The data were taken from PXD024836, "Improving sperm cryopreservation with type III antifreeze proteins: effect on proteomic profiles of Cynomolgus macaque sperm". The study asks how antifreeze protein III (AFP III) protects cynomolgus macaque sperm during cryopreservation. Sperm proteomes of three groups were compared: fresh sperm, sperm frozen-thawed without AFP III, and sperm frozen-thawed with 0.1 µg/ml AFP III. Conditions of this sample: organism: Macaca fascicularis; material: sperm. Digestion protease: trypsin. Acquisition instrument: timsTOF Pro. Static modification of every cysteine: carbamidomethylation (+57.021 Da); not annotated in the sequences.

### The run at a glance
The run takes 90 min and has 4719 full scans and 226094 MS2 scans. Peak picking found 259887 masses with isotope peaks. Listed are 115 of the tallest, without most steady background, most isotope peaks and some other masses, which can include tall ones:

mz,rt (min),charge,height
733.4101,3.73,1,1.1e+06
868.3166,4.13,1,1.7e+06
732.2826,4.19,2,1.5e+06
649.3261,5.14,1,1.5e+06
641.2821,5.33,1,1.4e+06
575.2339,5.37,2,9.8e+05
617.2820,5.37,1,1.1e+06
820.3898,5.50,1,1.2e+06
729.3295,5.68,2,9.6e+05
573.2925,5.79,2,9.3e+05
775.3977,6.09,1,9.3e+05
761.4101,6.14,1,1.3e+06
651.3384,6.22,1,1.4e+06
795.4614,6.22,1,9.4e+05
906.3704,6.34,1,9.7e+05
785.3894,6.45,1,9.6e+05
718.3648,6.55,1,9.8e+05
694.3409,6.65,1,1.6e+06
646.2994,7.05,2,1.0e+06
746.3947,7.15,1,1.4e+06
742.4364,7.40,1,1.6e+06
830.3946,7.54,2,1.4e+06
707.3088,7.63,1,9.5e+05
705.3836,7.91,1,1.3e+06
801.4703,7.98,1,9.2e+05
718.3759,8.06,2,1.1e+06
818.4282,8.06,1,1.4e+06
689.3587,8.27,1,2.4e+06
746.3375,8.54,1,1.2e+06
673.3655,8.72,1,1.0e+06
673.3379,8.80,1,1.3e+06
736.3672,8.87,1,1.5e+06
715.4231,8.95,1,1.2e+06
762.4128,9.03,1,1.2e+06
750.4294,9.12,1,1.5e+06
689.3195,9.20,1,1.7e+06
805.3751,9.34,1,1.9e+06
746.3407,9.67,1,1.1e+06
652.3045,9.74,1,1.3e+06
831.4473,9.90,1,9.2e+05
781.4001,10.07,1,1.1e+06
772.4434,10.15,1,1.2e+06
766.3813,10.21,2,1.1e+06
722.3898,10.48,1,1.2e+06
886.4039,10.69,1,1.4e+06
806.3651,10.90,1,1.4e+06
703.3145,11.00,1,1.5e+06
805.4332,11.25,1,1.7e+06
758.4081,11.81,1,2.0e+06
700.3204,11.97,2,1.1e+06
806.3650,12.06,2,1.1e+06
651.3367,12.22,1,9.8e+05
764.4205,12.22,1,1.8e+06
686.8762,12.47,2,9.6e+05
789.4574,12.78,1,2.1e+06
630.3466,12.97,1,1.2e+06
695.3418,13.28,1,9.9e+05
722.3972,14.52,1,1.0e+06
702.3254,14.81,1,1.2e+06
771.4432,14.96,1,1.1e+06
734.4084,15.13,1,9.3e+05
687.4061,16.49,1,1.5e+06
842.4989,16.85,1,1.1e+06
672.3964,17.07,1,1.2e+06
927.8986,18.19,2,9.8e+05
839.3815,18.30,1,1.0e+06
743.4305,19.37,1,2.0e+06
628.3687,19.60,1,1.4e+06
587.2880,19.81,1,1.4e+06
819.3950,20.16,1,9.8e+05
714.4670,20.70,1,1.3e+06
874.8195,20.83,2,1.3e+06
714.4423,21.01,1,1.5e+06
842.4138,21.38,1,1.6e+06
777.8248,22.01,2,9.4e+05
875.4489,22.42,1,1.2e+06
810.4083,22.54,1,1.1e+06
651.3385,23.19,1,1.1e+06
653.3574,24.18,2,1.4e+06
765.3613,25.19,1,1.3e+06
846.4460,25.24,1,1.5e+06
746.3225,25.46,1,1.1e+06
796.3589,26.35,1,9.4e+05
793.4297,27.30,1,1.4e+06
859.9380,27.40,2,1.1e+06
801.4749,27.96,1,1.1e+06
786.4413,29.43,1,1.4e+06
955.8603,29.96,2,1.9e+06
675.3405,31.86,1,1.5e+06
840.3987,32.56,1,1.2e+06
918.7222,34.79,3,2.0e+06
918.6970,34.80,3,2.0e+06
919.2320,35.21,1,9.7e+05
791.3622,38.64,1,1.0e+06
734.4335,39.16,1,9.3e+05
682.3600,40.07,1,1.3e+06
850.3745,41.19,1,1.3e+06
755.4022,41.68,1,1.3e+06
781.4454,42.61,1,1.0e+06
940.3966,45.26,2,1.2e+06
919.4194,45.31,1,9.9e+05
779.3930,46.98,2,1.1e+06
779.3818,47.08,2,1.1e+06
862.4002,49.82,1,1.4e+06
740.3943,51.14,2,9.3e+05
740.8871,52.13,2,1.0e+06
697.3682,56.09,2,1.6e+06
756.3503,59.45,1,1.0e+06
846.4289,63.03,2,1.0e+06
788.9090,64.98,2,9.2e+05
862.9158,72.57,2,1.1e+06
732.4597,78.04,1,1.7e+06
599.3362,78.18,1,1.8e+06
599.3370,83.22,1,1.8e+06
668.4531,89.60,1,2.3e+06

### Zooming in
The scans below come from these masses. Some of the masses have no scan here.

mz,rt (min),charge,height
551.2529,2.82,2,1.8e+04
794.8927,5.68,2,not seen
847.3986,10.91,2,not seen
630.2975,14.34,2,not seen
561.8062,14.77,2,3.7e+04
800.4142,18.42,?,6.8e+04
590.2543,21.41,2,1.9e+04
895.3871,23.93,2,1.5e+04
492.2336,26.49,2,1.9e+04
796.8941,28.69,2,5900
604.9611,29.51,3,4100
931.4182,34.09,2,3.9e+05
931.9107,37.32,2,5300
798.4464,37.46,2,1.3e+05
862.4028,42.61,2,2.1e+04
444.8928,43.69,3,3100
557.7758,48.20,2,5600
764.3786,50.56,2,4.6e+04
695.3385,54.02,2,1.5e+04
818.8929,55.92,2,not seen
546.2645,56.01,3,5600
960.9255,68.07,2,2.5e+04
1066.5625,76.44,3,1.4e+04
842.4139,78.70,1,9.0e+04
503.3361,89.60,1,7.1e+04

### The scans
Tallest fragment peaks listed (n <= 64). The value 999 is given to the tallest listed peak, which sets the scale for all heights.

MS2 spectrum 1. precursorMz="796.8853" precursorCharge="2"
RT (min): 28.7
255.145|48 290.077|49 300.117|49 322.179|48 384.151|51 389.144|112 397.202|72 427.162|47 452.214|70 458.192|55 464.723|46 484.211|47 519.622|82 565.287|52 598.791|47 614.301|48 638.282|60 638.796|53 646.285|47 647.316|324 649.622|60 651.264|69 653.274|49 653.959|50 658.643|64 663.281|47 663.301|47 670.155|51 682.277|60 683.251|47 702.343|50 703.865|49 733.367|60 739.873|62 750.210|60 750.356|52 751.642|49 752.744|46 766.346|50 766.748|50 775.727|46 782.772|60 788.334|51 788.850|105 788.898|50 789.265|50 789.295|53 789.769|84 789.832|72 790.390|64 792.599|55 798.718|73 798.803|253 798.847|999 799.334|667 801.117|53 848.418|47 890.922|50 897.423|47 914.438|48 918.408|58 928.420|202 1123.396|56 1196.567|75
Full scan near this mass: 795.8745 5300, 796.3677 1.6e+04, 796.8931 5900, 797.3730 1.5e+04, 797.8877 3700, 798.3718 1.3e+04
Assignment: ADLPPANPDHIGGYR
P(correct): 70%
Competing matches: none close
What each peak is: b_4 397.202, y_4 452.214, b_6 565.287, y_11 2+ 598.791, y_12-NH3 2+ 638.796, y_12 2+ 647.316, y_13 2+ 703.865, y_8-NH3 897.423, y_8 914.438, y_11 1196.567

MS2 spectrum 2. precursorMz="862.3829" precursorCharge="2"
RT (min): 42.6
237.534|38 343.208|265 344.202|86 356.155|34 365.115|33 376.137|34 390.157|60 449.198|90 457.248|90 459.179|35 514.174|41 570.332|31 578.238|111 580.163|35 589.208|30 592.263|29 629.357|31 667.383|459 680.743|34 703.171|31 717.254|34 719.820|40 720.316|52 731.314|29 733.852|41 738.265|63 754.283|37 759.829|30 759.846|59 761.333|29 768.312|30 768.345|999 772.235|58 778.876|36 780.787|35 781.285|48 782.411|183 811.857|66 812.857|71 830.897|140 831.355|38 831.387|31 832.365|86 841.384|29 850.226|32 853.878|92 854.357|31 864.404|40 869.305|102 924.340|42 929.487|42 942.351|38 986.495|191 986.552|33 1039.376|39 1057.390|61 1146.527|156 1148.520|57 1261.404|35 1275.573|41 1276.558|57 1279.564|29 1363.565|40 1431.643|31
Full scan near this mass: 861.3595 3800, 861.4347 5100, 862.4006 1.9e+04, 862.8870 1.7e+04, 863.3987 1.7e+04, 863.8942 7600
Assignment: TSPYECGFDPLNPAR
P(correct): 99%
Competing matches: none close
What each peak is: y_3 343.208, b_4 449.198, y_4 457.248, y_5 570.332, b_5 578.238, y_6 667.383, y_12 2+ 719.820, y_12 2+ 13C 720.316, b_6 738.265, internal PYECGF 754.283, y_13-NH3 2+ 759.846, y_13 2+ 768.345, y_7 782.411, y_14 2+ 811.857, parent-NH3 2+ 853.878, b_8-H2O 924.340, y_8 929.487, b_8 942.351, y_9 986.495, b_9-H2O 1039.376, b_9 1057.390, y_10 1146.527, y_11 1275.573, b_12-H2O 1363.565

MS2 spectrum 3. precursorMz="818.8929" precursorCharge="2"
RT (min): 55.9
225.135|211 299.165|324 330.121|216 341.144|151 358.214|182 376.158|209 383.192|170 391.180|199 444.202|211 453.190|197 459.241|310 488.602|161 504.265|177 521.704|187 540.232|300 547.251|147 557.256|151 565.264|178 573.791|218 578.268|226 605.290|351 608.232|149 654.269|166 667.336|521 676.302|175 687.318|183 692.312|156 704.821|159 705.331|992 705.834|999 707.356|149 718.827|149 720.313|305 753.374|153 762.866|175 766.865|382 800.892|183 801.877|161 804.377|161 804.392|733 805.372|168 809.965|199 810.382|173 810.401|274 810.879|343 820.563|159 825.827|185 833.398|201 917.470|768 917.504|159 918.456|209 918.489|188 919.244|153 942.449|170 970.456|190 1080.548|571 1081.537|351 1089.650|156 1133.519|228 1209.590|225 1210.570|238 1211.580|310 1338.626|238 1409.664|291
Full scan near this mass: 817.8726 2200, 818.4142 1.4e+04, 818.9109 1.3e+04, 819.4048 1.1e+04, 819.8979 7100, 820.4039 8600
Assignment: NLAEEYLHYLSER
P(correct): 99%
Competing matches: none close
What each peak is: b_3 299.165, y_7 2+ 459.241, y_4 504.265, b_5-NH3 540.232, b_5 557.256, y_9 2+ 605.290, y_5 667.336, y_11 2+ 705.331, y_11 2+ 13C 705.834, b_6 720.313, y_12-NH3 2+ 753.374, y_6 804.392, parent-NH3 2+ 810.382, b_7 833.398, y_7 917.470, b_8 970.456, y_8 1080.548, b_9 1133.519, y_9 1209.590, y_10 1338.626, y_11 1409.664

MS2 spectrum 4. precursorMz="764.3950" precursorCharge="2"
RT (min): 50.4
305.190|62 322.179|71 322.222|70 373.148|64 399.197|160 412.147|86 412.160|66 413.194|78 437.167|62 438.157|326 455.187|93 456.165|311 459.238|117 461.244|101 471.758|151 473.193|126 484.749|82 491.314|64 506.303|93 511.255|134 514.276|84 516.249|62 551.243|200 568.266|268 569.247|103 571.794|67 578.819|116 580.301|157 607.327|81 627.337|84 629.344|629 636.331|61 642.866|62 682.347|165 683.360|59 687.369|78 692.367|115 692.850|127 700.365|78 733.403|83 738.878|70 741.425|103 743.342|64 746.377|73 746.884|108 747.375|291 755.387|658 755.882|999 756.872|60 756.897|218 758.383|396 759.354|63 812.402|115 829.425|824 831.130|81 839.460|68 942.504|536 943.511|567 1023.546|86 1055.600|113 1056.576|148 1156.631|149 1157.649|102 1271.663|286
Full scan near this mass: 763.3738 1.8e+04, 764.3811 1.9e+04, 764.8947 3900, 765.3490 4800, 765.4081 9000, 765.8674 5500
Assignment: QQDTILAEGLHFR
P(correct): 99%
Competing matches: none close
What each peak is: y_2 322.179, b_4-H2O 455.187, b_4-NH3 456.165, y_3 459.238, y_8 2+ 471.758, b_4 473.193, b_5-H2O 568.266, b_5-NH3 569.247, y_10 2+ 578.819, y_11-H2O 2+ 627.337, y_5 629.344, y_11 2+ 636.331, y_12 2+ 700.365, parent-H2O 2+ 755.387, parent-NH3 2+ 755.882, y_6 758.383, y_7-NH3 812.402, y_7 829.425, y_8 942.504, y_8 13C 943.511, y_9 1055.600, y_10 1156.631, y_11 1271.663

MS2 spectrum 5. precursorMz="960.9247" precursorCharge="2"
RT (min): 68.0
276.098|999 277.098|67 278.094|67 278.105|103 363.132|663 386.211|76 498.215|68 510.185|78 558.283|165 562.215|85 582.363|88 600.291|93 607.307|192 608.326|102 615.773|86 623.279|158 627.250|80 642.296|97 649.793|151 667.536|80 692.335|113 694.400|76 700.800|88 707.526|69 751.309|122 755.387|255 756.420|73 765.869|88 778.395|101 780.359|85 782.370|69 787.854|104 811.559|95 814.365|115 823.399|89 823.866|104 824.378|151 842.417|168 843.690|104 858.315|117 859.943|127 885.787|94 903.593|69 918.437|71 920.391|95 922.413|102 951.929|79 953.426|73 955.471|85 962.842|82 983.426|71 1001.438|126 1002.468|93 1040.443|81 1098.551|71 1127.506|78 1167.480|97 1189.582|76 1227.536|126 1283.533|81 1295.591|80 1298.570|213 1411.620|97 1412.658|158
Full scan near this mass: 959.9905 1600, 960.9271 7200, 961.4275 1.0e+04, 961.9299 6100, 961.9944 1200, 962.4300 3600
Assignment: LHDQLFSCPEALFSPC
P(correct): 90%
Competing matches: none close
What each peak is: y_2 276.098, y_3 363.132, b_5 607.307, y_5 623.279, b_11 2+ 649.793, b_14-H2O 2+ 814.365, b_14 2+ 823.399, b_7-NH3 824.378, parent-H2O 2+ 951.929, b_8-H2O 983.426, b_8 1001.438, y_10 1167.480, b_10 1227.536, b_11 1298.570

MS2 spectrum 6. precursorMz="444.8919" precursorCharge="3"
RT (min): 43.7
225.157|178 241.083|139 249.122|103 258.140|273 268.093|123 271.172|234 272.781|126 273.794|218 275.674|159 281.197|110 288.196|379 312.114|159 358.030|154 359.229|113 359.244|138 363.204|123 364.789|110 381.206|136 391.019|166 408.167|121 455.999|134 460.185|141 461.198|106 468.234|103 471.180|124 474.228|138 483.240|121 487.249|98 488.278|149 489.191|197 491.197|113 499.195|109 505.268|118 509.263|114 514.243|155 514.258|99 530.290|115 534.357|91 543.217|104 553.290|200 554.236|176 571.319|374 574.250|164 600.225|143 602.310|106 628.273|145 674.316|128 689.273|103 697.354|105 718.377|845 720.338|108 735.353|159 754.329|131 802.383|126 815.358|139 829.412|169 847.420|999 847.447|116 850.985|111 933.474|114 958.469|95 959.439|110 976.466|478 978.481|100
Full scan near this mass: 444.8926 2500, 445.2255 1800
Assignment: DLKEEFT[Dehydrated]EALR
P(correct): 90%
Competing matches: none close
What each peak is: y_2-NH3 271.172, y_2 288.196, y_3 359.244, b_4-H2O 468.234, y_4 488.278, internal EEFT[Dehydrated] 489.191, b_9-H2O 2+ 514.243, y_5 571.319, y_6 718.377, y_7-H2O 829.412, y_7 847.420, y_8-H2O 958.469, y_8-NH3 959.439, y_8 976.466

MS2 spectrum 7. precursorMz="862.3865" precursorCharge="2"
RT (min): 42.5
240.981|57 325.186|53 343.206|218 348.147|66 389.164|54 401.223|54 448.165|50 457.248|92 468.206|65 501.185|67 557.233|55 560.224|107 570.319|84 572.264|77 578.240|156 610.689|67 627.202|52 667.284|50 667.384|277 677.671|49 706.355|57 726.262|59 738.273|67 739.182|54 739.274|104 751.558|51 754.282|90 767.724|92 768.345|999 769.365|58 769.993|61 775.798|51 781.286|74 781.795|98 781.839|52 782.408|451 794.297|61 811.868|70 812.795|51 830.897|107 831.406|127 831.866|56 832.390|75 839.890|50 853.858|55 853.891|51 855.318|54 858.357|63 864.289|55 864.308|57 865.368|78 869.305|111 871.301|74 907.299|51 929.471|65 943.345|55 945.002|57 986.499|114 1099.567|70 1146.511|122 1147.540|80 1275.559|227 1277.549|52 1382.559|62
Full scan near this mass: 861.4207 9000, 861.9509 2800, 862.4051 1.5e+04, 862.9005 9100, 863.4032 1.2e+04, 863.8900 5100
The same precursor as scan 2 and at about the same time. Shared peaks include that scan's y_4, y_6, y_7, y_8, y_9, y_11, y_13 2+ and y_14 2+.
Assignment: TSPYECGFDPLNPAR
P(correct): 99%
Competing matches: none close
What each peak is: internal PLN 325.186, y_3 343.206, y_4 457.248, b_5-H2O 560.224, b_5 578.240, y_6 667.384, b_6 738.273, internal PYECGF 754.282, y_13 2+ 768.345, y_7 782.408, y_14 2+ 811.868, y_8 929.471, y_9 986.499, y_11 1275.559

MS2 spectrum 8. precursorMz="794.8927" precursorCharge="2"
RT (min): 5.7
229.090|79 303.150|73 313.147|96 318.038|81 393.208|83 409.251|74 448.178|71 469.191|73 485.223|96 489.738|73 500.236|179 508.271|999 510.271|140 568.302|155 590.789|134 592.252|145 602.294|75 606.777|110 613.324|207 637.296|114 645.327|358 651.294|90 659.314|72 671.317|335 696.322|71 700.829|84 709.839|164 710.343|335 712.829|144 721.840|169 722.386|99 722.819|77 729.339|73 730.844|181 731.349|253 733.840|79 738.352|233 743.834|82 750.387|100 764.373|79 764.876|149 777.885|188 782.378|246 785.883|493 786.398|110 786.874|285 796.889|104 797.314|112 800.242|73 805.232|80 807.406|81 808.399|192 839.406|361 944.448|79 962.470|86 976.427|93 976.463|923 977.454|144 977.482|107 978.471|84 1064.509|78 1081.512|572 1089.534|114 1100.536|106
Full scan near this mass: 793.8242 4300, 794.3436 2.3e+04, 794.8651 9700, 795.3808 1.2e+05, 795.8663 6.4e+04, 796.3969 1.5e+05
Assignment: IGTNNIHGHHPYTK
P(correct): 99%
Competing matches: none close
What each peak is: internal NN 229.090, y_3-H2O 393.208, b_5 500.236, y_4 508.271, y_10 2+ 602.294, b_6 613.324, y_5 645.327, y_11 2+ 659.314, b_12 2+ 671.317, y_12-H2O 2+ 700.829, y_12 2+ 709.839, b_13-H2O 2+ 712.829, b_13 2+ 721.840, a_7 722.386, y_13-H2O 2+ 729.339, y_13 2+ 738.352, b_7 750.387, y_6-H2O 764.373, y_6 782.378, parent-H2O 2+ 785.883, b_8 807.406, y_7 839.406, b_9 944.448, y_8 976.463, b_10 1081.512, y_9 1089.534

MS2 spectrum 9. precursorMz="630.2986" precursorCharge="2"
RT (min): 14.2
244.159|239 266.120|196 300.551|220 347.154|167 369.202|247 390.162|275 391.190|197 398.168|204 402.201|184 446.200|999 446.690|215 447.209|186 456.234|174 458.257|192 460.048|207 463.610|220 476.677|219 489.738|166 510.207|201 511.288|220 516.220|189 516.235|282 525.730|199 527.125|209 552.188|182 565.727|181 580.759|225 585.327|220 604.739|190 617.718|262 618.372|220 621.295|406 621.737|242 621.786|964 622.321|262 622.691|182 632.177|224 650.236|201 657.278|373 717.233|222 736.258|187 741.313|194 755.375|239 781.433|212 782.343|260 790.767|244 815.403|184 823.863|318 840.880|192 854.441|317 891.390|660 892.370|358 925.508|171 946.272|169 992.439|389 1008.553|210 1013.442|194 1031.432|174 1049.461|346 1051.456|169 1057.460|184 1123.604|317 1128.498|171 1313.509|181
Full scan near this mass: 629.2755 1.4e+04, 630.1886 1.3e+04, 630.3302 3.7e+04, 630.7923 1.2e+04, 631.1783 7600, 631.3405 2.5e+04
Assignment: PLGTPHQHGCR
P(correct): 55%
Competing matches: none close
What each peak is: y_7 2+ 446.200, parent-H2O 2+ 621.295, parent-NH3 2+ 621.786, y_5 657.278, y_7 891.390, y_8 992.439, y_9 1049.461

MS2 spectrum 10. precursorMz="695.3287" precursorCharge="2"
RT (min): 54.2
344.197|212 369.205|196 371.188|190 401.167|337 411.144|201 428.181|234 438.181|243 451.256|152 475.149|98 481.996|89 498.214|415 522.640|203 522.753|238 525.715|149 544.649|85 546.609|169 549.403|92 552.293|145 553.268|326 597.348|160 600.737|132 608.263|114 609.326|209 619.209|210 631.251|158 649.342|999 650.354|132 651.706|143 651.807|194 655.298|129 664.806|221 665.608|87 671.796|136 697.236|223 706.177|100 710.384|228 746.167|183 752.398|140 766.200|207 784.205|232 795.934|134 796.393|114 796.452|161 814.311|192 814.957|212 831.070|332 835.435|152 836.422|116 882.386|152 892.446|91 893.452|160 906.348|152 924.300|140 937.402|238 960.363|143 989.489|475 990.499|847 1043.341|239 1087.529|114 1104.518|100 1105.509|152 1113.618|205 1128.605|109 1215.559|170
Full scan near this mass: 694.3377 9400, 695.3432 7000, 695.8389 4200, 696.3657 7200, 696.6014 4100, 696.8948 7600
Assignment: SPTDPGWPVFMR
P(correct): 99%
Competing matches: none close
What each peak is: b_4 401.167, b_5 498.214, y_4 552.293, y_5 649.342, y_11 2+ 651.807, y_6 835.435, y_7 892.446, y_8 989.489, y_9 1104.518, b_11 1215.559

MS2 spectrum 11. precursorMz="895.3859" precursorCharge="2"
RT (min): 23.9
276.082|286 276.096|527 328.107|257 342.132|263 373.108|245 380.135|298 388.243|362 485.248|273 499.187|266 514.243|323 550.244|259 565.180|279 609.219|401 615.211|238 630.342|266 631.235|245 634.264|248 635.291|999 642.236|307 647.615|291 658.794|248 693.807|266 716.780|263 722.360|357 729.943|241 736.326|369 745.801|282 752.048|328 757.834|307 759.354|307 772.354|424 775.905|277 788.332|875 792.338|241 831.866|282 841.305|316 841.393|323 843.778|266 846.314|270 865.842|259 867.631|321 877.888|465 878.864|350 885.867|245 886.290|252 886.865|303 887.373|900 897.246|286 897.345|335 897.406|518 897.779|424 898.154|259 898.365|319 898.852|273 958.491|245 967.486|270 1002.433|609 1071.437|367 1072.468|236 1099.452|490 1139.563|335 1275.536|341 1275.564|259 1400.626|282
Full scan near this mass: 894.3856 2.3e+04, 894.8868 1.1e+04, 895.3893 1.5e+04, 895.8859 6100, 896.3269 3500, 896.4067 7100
Assignment: CNLQDSQRPGLMNPC
P(correct): 50%
Competing matches: none close
What each peak is: y_2 276.096, y_3-NH3 373.108, b_4-NH3 499.187, b_9 2+ 550.244, b_5 631.235, y_5 634.264, b_11 2+ 635.291, b_13 2+ 757.834, y_7 788.332, b_7 846.314, parent-NH3 2+ 886.865, b_8 1002.433, y_9 1072.468, b_12 1400.626

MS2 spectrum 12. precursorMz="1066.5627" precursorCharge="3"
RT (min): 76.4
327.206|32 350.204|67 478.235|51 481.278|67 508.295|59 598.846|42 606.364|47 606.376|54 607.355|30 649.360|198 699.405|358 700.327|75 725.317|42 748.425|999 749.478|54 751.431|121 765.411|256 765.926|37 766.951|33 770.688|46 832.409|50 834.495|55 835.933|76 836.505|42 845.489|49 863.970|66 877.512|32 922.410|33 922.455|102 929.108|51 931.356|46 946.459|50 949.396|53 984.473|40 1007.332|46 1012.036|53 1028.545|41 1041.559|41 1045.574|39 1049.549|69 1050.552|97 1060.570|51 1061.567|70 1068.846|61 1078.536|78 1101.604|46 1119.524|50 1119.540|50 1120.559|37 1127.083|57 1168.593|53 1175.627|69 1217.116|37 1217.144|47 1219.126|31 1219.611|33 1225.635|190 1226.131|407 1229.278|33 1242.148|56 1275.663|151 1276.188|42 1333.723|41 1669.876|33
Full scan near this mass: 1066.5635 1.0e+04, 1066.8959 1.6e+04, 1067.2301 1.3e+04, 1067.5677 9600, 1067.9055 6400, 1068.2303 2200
Assignment: AAPAPAAVVPPTGPGM[Oxidation]APVPTGVFTDIPISNIR
P(correct): 60%
Competing matches: none close
What each peak is: y_6 2+ 350.204, b_8 649.360, y_6 699.405, b_9 748.425, y_14 2+ 765.411, b_10 845.489, y_9 1028.545, y_20 2+ 1049.549, parent-H2O 3+ 1060.570, y_23-NH3 2+ 1168.593, y_10 1175.627, y_24-NH3 2+ 1217.116, y_24 2+ 1225.635, y_24 2+ 13C 1226.131

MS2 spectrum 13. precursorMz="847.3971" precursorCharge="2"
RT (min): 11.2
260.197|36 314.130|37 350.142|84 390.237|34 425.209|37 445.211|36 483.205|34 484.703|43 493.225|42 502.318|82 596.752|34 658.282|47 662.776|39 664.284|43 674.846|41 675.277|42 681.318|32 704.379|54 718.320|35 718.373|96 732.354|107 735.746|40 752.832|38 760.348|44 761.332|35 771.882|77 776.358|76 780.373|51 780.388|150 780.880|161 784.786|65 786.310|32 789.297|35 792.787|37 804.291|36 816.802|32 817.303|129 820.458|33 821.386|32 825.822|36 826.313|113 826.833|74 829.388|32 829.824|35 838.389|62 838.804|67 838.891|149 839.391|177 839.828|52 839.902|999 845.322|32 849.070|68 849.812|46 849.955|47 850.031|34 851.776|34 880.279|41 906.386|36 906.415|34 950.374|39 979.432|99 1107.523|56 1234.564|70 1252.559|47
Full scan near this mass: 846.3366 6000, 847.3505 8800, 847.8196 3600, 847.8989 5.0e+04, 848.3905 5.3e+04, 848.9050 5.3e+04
Assignment: KNAESTETESDLELK
P(correct): 90%
Competing matches: none close
What each peak is: y_2 260.197, b_4-H2O 425.209, y_4 502.318, b_11 2+ 596.752, y_6 704.379, a_7 732.354, b_7 760.348, parent-NH3 2+ 838.891, parent-NH3 2+ 13C 839.391, y_11-NH3 1234.564

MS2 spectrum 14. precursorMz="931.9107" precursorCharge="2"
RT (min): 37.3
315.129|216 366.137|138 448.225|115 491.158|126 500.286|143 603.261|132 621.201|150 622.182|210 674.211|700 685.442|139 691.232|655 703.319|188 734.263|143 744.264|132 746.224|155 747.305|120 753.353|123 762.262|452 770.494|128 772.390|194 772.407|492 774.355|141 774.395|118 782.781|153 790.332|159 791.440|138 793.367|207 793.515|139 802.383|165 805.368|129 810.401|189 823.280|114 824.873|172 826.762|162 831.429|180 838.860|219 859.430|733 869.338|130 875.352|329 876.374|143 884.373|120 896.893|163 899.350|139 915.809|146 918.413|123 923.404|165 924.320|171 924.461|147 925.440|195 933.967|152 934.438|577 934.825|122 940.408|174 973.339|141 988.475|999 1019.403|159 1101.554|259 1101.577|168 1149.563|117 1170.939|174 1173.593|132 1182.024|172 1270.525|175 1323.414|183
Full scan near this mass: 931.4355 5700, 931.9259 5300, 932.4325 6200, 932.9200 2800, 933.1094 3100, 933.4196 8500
Assignment: ESCGGQ[Deamidated]AAIESPNLCLR
P(correct): 75%
Competing matches: none close
What each peak is: internal GGQ[Deamidated]A 315.129, y_3 448.225, b_5 491.158, b_7-NH3 674.211, b_7 691.232, b_8-H2O 744.264, b_8 762.262, y_6 772.407, y_7 859.430, b_9 875.352, parent-NH3 2+ 923.404, y_8 988.475, y_9 1101.577

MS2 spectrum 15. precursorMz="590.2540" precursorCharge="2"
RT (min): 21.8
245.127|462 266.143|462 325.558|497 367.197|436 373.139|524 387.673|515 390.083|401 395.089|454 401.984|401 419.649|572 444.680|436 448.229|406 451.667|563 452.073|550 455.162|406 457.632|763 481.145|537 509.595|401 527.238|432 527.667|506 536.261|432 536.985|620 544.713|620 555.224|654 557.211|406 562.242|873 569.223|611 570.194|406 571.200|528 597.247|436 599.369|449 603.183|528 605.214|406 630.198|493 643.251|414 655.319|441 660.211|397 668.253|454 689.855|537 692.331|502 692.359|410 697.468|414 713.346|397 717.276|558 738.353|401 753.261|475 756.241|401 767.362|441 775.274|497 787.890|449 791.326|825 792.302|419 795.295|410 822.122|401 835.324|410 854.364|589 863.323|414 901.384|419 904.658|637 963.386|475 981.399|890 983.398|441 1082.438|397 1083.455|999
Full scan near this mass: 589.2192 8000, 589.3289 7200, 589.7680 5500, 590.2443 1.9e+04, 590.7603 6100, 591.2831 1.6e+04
Assignment: PTECQTGQMK
P(correct): 35%
Competing matches: none close
What each peak is: y_6 692.331, b_6 717.276, y_8-H2O 963.386, y_8 981.399

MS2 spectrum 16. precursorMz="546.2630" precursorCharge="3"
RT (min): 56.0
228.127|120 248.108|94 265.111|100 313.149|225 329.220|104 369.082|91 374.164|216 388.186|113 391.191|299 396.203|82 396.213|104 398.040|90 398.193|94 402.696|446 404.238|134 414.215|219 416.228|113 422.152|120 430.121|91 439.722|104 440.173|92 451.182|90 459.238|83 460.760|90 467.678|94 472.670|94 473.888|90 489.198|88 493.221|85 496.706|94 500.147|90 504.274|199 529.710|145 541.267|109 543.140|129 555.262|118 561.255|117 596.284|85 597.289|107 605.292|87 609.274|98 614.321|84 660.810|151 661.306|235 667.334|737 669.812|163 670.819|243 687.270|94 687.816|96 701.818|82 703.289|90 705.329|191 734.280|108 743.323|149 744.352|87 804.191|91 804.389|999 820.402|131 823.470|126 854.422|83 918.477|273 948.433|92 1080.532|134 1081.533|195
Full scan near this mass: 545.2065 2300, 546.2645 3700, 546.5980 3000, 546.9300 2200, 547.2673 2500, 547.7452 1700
The same neutral mass as scan 3, at another charge and at about the same time. Shared peaks include scan 3's y_4, y_5, y_6, y_7 2+, y_8, y_9 2+ and y_11 2+.
Assignment: NLAEEYLHYLSER
P(correct): 99%
Competing matches: none close
What each peak is: b_2 228.127, y_3-NH3 374.164, y_3 391.191, y_6 2+ 402.696, internal EEY 422.152, y_7 2+ 459.238, internal YLSE 493.221, y_4 504.274, y_9-H2O 2+ 596.284, y_9 2+ 605.292, y_10-H2O 2+ 660.810, y_10-NH3 2+ 661.306, y_5 667.334, y_10 2+ 669.812, b_6-NH3 703.289, y_11 2+ 705.329, y_6 804.389, y_8 1080.532

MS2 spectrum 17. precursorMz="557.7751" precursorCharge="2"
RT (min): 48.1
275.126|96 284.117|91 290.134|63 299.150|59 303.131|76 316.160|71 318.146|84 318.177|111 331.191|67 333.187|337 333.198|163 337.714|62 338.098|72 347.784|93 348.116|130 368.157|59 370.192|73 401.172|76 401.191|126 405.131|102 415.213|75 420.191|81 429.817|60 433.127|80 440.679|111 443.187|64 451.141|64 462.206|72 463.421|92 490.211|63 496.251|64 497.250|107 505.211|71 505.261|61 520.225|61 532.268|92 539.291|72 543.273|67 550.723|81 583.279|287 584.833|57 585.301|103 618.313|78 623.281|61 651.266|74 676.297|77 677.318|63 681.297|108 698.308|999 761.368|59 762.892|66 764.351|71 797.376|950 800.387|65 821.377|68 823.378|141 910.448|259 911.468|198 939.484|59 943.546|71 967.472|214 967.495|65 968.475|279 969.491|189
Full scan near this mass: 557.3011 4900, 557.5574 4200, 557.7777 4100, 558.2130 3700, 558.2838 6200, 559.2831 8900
Assignment: FGIVDSYWK
P(correct): 99%
Competing matches: none close
What each peak is: y_2-NH3 316.160, b_3 318.177, y_2 333.187, internal IVDS 415.213, y_3 496.251, b_5 532.268, y_4 583.279, y_5 698.308, b_7-H2O 764.351, y_6 797.376, y_7 910.448, y_8 967.495

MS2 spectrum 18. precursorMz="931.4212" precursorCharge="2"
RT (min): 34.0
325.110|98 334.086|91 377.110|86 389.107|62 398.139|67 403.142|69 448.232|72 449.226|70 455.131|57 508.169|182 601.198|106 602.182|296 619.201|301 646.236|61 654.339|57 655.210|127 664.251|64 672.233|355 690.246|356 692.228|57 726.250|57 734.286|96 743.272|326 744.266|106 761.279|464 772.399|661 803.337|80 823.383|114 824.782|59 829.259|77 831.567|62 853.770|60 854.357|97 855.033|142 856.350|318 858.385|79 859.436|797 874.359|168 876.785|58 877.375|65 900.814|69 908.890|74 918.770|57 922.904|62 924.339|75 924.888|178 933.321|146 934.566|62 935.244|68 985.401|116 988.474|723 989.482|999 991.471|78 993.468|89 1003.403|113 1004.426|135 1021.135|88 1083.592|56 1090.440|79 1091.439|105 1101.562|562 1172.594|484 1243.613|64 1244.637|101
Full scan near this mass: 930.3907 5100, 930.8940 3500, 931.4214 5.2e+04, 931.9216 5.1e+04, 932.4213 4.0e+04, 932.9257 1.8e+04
Assignment: ESCGGQAAIESPNLCLR
P(correct): 99%
Competing matches: none close
What each peak is: b_3 377.110, y_3 448.232, b_6-H2O 601.198, b_6-NH3 602.182, b_6 619.201, b_7-H2O 672.233, b_7 690.246, b_8-H2O 743.272, b_8 761.279, y_6 772.399, y_15 2+ 823.383, b_9-H2O 856.350, y_16-NH3 2+ 858.385, y_7 859.436, b_9 874.359, parent-NH3 2+ 922.904, b_10-H2O 985.401, y_8 988.474, b_10 1003.403, b_11 1090.440, b_11 13C 1091.439, y_9 1101.562, y_10 1172.594, y_11 1243.613

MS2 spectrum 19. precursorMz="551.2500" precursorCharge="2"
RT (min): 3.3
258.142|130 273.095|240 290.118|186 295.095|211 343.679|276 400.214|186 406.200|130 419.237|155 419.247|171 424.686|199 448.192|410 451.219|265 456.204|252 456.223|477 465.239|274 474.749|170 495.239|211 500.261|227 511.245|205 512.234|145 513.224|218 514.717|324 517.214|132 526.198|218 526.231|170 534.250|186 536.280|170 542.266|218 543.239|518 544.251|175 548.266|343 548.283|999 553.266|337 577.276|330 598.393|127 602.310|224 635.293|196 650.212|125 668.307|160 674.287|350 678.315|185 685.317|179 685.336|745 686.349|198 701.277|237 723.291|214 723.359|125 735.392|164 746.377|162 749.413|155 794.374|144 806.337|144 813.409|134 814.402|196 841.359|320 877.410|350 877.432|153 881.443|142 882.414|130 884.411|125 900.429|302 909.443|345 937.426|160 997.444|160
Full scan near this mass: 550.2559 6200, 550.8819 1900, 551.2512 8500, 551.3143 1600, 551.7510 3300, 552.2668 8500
Assignment: NSSQHEMIR
P(correct): 98%
Competing matches: none close
What each peak is: y_3 419.247, y_4 548.283, y_5-NH3 668.307, y_5 685.336, y_6 813.409, y_7-H2O 882.414, y_7 900.429

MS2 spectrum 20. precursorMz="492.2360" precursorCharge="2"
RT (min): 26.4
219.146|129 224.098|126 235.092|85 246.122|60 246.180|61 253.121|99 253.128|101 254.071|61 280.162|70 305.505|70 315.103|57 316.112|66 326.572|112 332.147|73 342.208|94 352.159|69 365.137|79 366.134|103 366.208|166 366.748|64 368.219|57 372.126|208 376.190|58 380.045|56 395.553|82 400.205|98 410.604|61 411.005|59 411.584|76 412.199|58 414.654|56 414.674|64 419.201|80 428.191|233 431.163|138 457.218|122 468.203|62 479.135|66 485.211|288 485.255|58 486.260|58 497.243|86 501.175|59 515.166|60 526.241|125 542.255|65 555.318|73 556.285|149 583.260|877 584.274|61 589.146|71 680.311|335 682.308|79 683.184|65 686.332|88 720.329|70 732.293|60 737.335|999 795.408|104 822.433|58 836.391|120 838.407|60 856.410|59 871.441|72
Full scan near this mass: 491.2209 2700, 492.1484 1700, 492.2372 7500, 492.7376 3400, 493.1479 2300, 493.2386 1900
Assignment: FVGPGCLPH
P(correct): 99%
Competing matches: none close
What each peak is: a_2 219.146, y_2 253.128, y_3 366.208, internal PGCL 428.191, y_4 526.241, y_5 583.260, y_6 680.311, y_7 737.335, y_8 836.391

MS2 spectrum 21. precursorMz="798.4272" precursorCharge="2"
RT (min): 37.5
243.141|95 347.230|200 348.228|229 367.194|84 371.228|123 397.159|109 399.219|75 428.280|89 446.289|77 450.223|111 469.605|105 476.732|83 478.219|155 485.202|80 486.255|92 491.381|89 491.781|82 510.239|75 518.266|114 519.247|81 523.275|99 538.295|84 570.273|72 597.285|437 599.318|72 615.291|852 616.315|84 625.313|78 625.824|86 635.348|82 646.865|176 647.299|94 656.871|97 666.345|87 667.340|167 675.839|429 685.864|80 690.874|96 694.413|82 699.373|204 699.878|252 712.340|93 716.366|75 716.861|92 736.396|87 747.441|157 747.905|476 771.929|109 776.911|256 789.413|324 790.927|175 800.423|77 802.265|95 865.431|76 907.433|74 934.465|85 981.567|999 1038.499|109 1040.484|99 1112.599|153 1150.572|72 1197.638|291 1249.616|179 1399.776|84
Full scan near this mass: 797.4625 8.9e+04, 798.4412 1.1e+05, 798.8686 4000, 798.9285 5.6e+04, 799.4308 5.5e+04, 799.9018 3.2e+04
Assignment: TPSLSEPHSTLVTVK
P(correct): 99%
Competing matches: none close
What each peak is: y_3 347.230, a_4 371.228, b_4 399.219, y_4-H2O 428.280, y_4 446.289, b_5 486.255, b_10-H2O 2+ 510.239, b_10 2+ 519.247, b_6-H2O 597.285, y_11 2+ 599.318, b_6 615.291, b_12-H2O 2+ 616.315, b_12 2+ 625.313, internal PHSTLV 635.348, y_12-H2O 2+ 646.865, b_13 2+ 675.839, y_13-NH3 2+ 690.874, y_13 2+ 699.373, y_13 2+ 13C 699.878, b_7 712.340, b_14-H2O 2+ 716.366, b_14-H2O 2+ 13C 716.861, y_7 747.441, y_14 2+ 747.905, parent-H2O 2+ 789.413, y_9 981.567, b_11 1150.572, y_11 1197.638, b_12 1249.616

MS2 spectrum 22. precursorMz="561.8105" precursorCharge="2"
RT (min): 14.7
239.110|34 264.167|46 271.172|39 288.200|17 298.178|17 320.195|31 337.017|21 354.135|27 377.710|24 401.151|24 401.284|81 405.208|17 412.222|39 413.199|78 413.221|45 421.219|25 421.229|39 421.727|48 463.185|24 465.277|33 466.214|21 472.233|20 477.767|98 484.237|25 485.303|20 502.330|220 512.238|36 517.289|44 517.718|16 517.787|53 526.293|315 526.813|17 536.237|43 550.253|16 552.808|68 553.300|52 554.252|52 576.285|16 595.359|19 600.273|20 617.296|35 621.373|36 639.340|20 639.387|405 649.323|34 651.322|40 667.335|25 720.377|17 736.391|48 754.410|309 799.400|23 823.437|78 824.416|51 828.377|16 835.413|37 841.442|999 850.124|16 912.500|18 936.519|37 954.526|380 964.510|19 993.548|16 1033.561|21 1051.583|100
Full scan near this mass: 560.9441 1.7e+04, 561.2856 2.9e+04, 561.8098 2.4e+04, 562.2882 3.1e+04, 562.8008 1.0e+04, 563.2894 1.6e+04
Assignment: APISDHTLLR
P(correct): 99%
Competing matches: none close
What each peak is: internal HT 239.110, b_3-H2O 264.167, y_2-NH3 271.172, y_2 288.200, y_5 2+ 320.195, internal DHT 354.135, y_6 2+ 377.710, y_3 401.284, y_7-H2O 2+ 412.222, internal PISD 413.199, y_7 2+ 421.229, internal HTLL 465.277, y_8 2+ 477.767, b_5 484.237, y_4-NH3 485.303, y_4 502.330, y_9-H2O 2+ 517.289, y_9-H2O 2+ 13C 517.787, y_9 2+ 526.293, internal PISDH 550.253, parent-H2O 2+ 552.808, parent-NH3 2+ 553.300, y_5-H2O 621.373, y_5 639.387, y_6 754.410, y_7-H2O 823.437, y_7-NH3 824.416, y_7 841.442, y_8-H2O 936.519, y_8 954.526, y_9-H2O 1033.561, y_9 1051.583

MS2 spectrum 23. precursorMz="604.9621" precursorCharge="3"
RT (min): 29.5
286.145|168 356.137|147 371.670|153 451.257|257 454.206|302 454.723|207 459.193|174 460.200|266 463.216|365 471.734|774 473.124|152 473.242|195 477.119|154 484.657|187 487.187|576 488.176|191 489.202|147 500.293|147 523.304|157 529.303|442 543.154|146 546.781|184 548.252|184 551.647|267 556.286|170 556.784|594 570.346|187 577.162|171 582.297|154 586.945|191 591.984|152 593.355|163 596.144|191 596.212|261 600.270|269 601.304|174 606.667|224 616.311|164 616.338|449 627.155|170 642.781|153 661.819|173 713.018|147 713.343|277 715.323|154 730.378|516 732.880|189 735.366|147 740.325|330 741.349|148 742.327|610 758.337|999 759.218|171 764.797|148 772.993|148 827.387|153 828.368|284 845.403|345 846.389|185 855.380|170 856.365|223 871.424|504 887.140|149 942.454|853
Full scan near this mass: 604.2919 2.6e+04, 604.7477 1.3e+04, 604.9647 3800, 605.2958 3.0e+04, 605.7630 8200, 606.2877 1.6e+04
Assignment: DSFHITGLPDNSEKPR
P(correct): 99%
Competing matches: none close
What each peak is: a_4 459.193, y_8-NH3 2+ 463.216, y_8 2+ 471.734, b_4 487.187, y_4 529.303, y_10 2+ 556.784, b_5 600.270, y_5 616.338, b_12 2+ 642.781, y_6-NH3 713.343, y_6 730.378, b_7-H2O 740.325, b_7 758.337, y_7-H2O 827.387, y_7-NH3 828.368, y_7 845.403, b_8 871.424, y_8 942.454

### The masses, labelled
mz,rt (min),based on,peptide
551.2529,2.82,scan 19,NSSQHEMIR
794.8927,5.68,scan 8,IGTNNIHGHHPYTK
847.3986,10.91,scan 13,KNAESTETESDLELK
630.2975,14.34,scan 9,PLGTPHQHGCR (uncertain)
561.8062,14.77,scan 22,APISDHTLLR
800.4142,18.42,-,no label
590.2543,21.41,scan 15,PTECQTGQMK (only a guess)
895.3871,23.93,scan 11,CNLQDSQRPGLMNPC (uncertain)
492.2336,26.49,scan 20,FVGPGCLPH
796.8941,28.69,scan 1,ADLPPANPDHIGGYR (uncertain)
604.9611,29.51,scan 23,DSFHITGLPDNSEKPR
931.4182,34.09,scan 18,ESCGGQAAIESPNLCLR
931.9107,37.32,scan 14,ESCGGQ[Deamidated]AAIESPNLCLR (uncertain)
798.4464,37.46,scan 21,TPSLSEPHSTLVTVK
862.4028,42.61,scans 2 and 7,TSPYECGFDPLNPAR
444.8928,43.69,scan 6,DLKEEFT[Dehydrated]EALR
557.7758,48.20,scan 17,FGIVDSYWK
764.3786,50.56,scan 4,QQDTILAEGLHFR
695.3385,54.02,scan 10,SPTDPGWPVFMR
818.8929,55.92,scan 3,NLAEEYLHYLSER
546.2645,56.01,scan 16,NLAEEYLHYLSER
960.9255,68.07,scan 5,LHDQLFSCPEALFSPC
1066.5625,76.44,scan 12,AAPAPAAVVPPTGPGM[Oxidation]APVPTGVFTDIPISNIR (uncertain)
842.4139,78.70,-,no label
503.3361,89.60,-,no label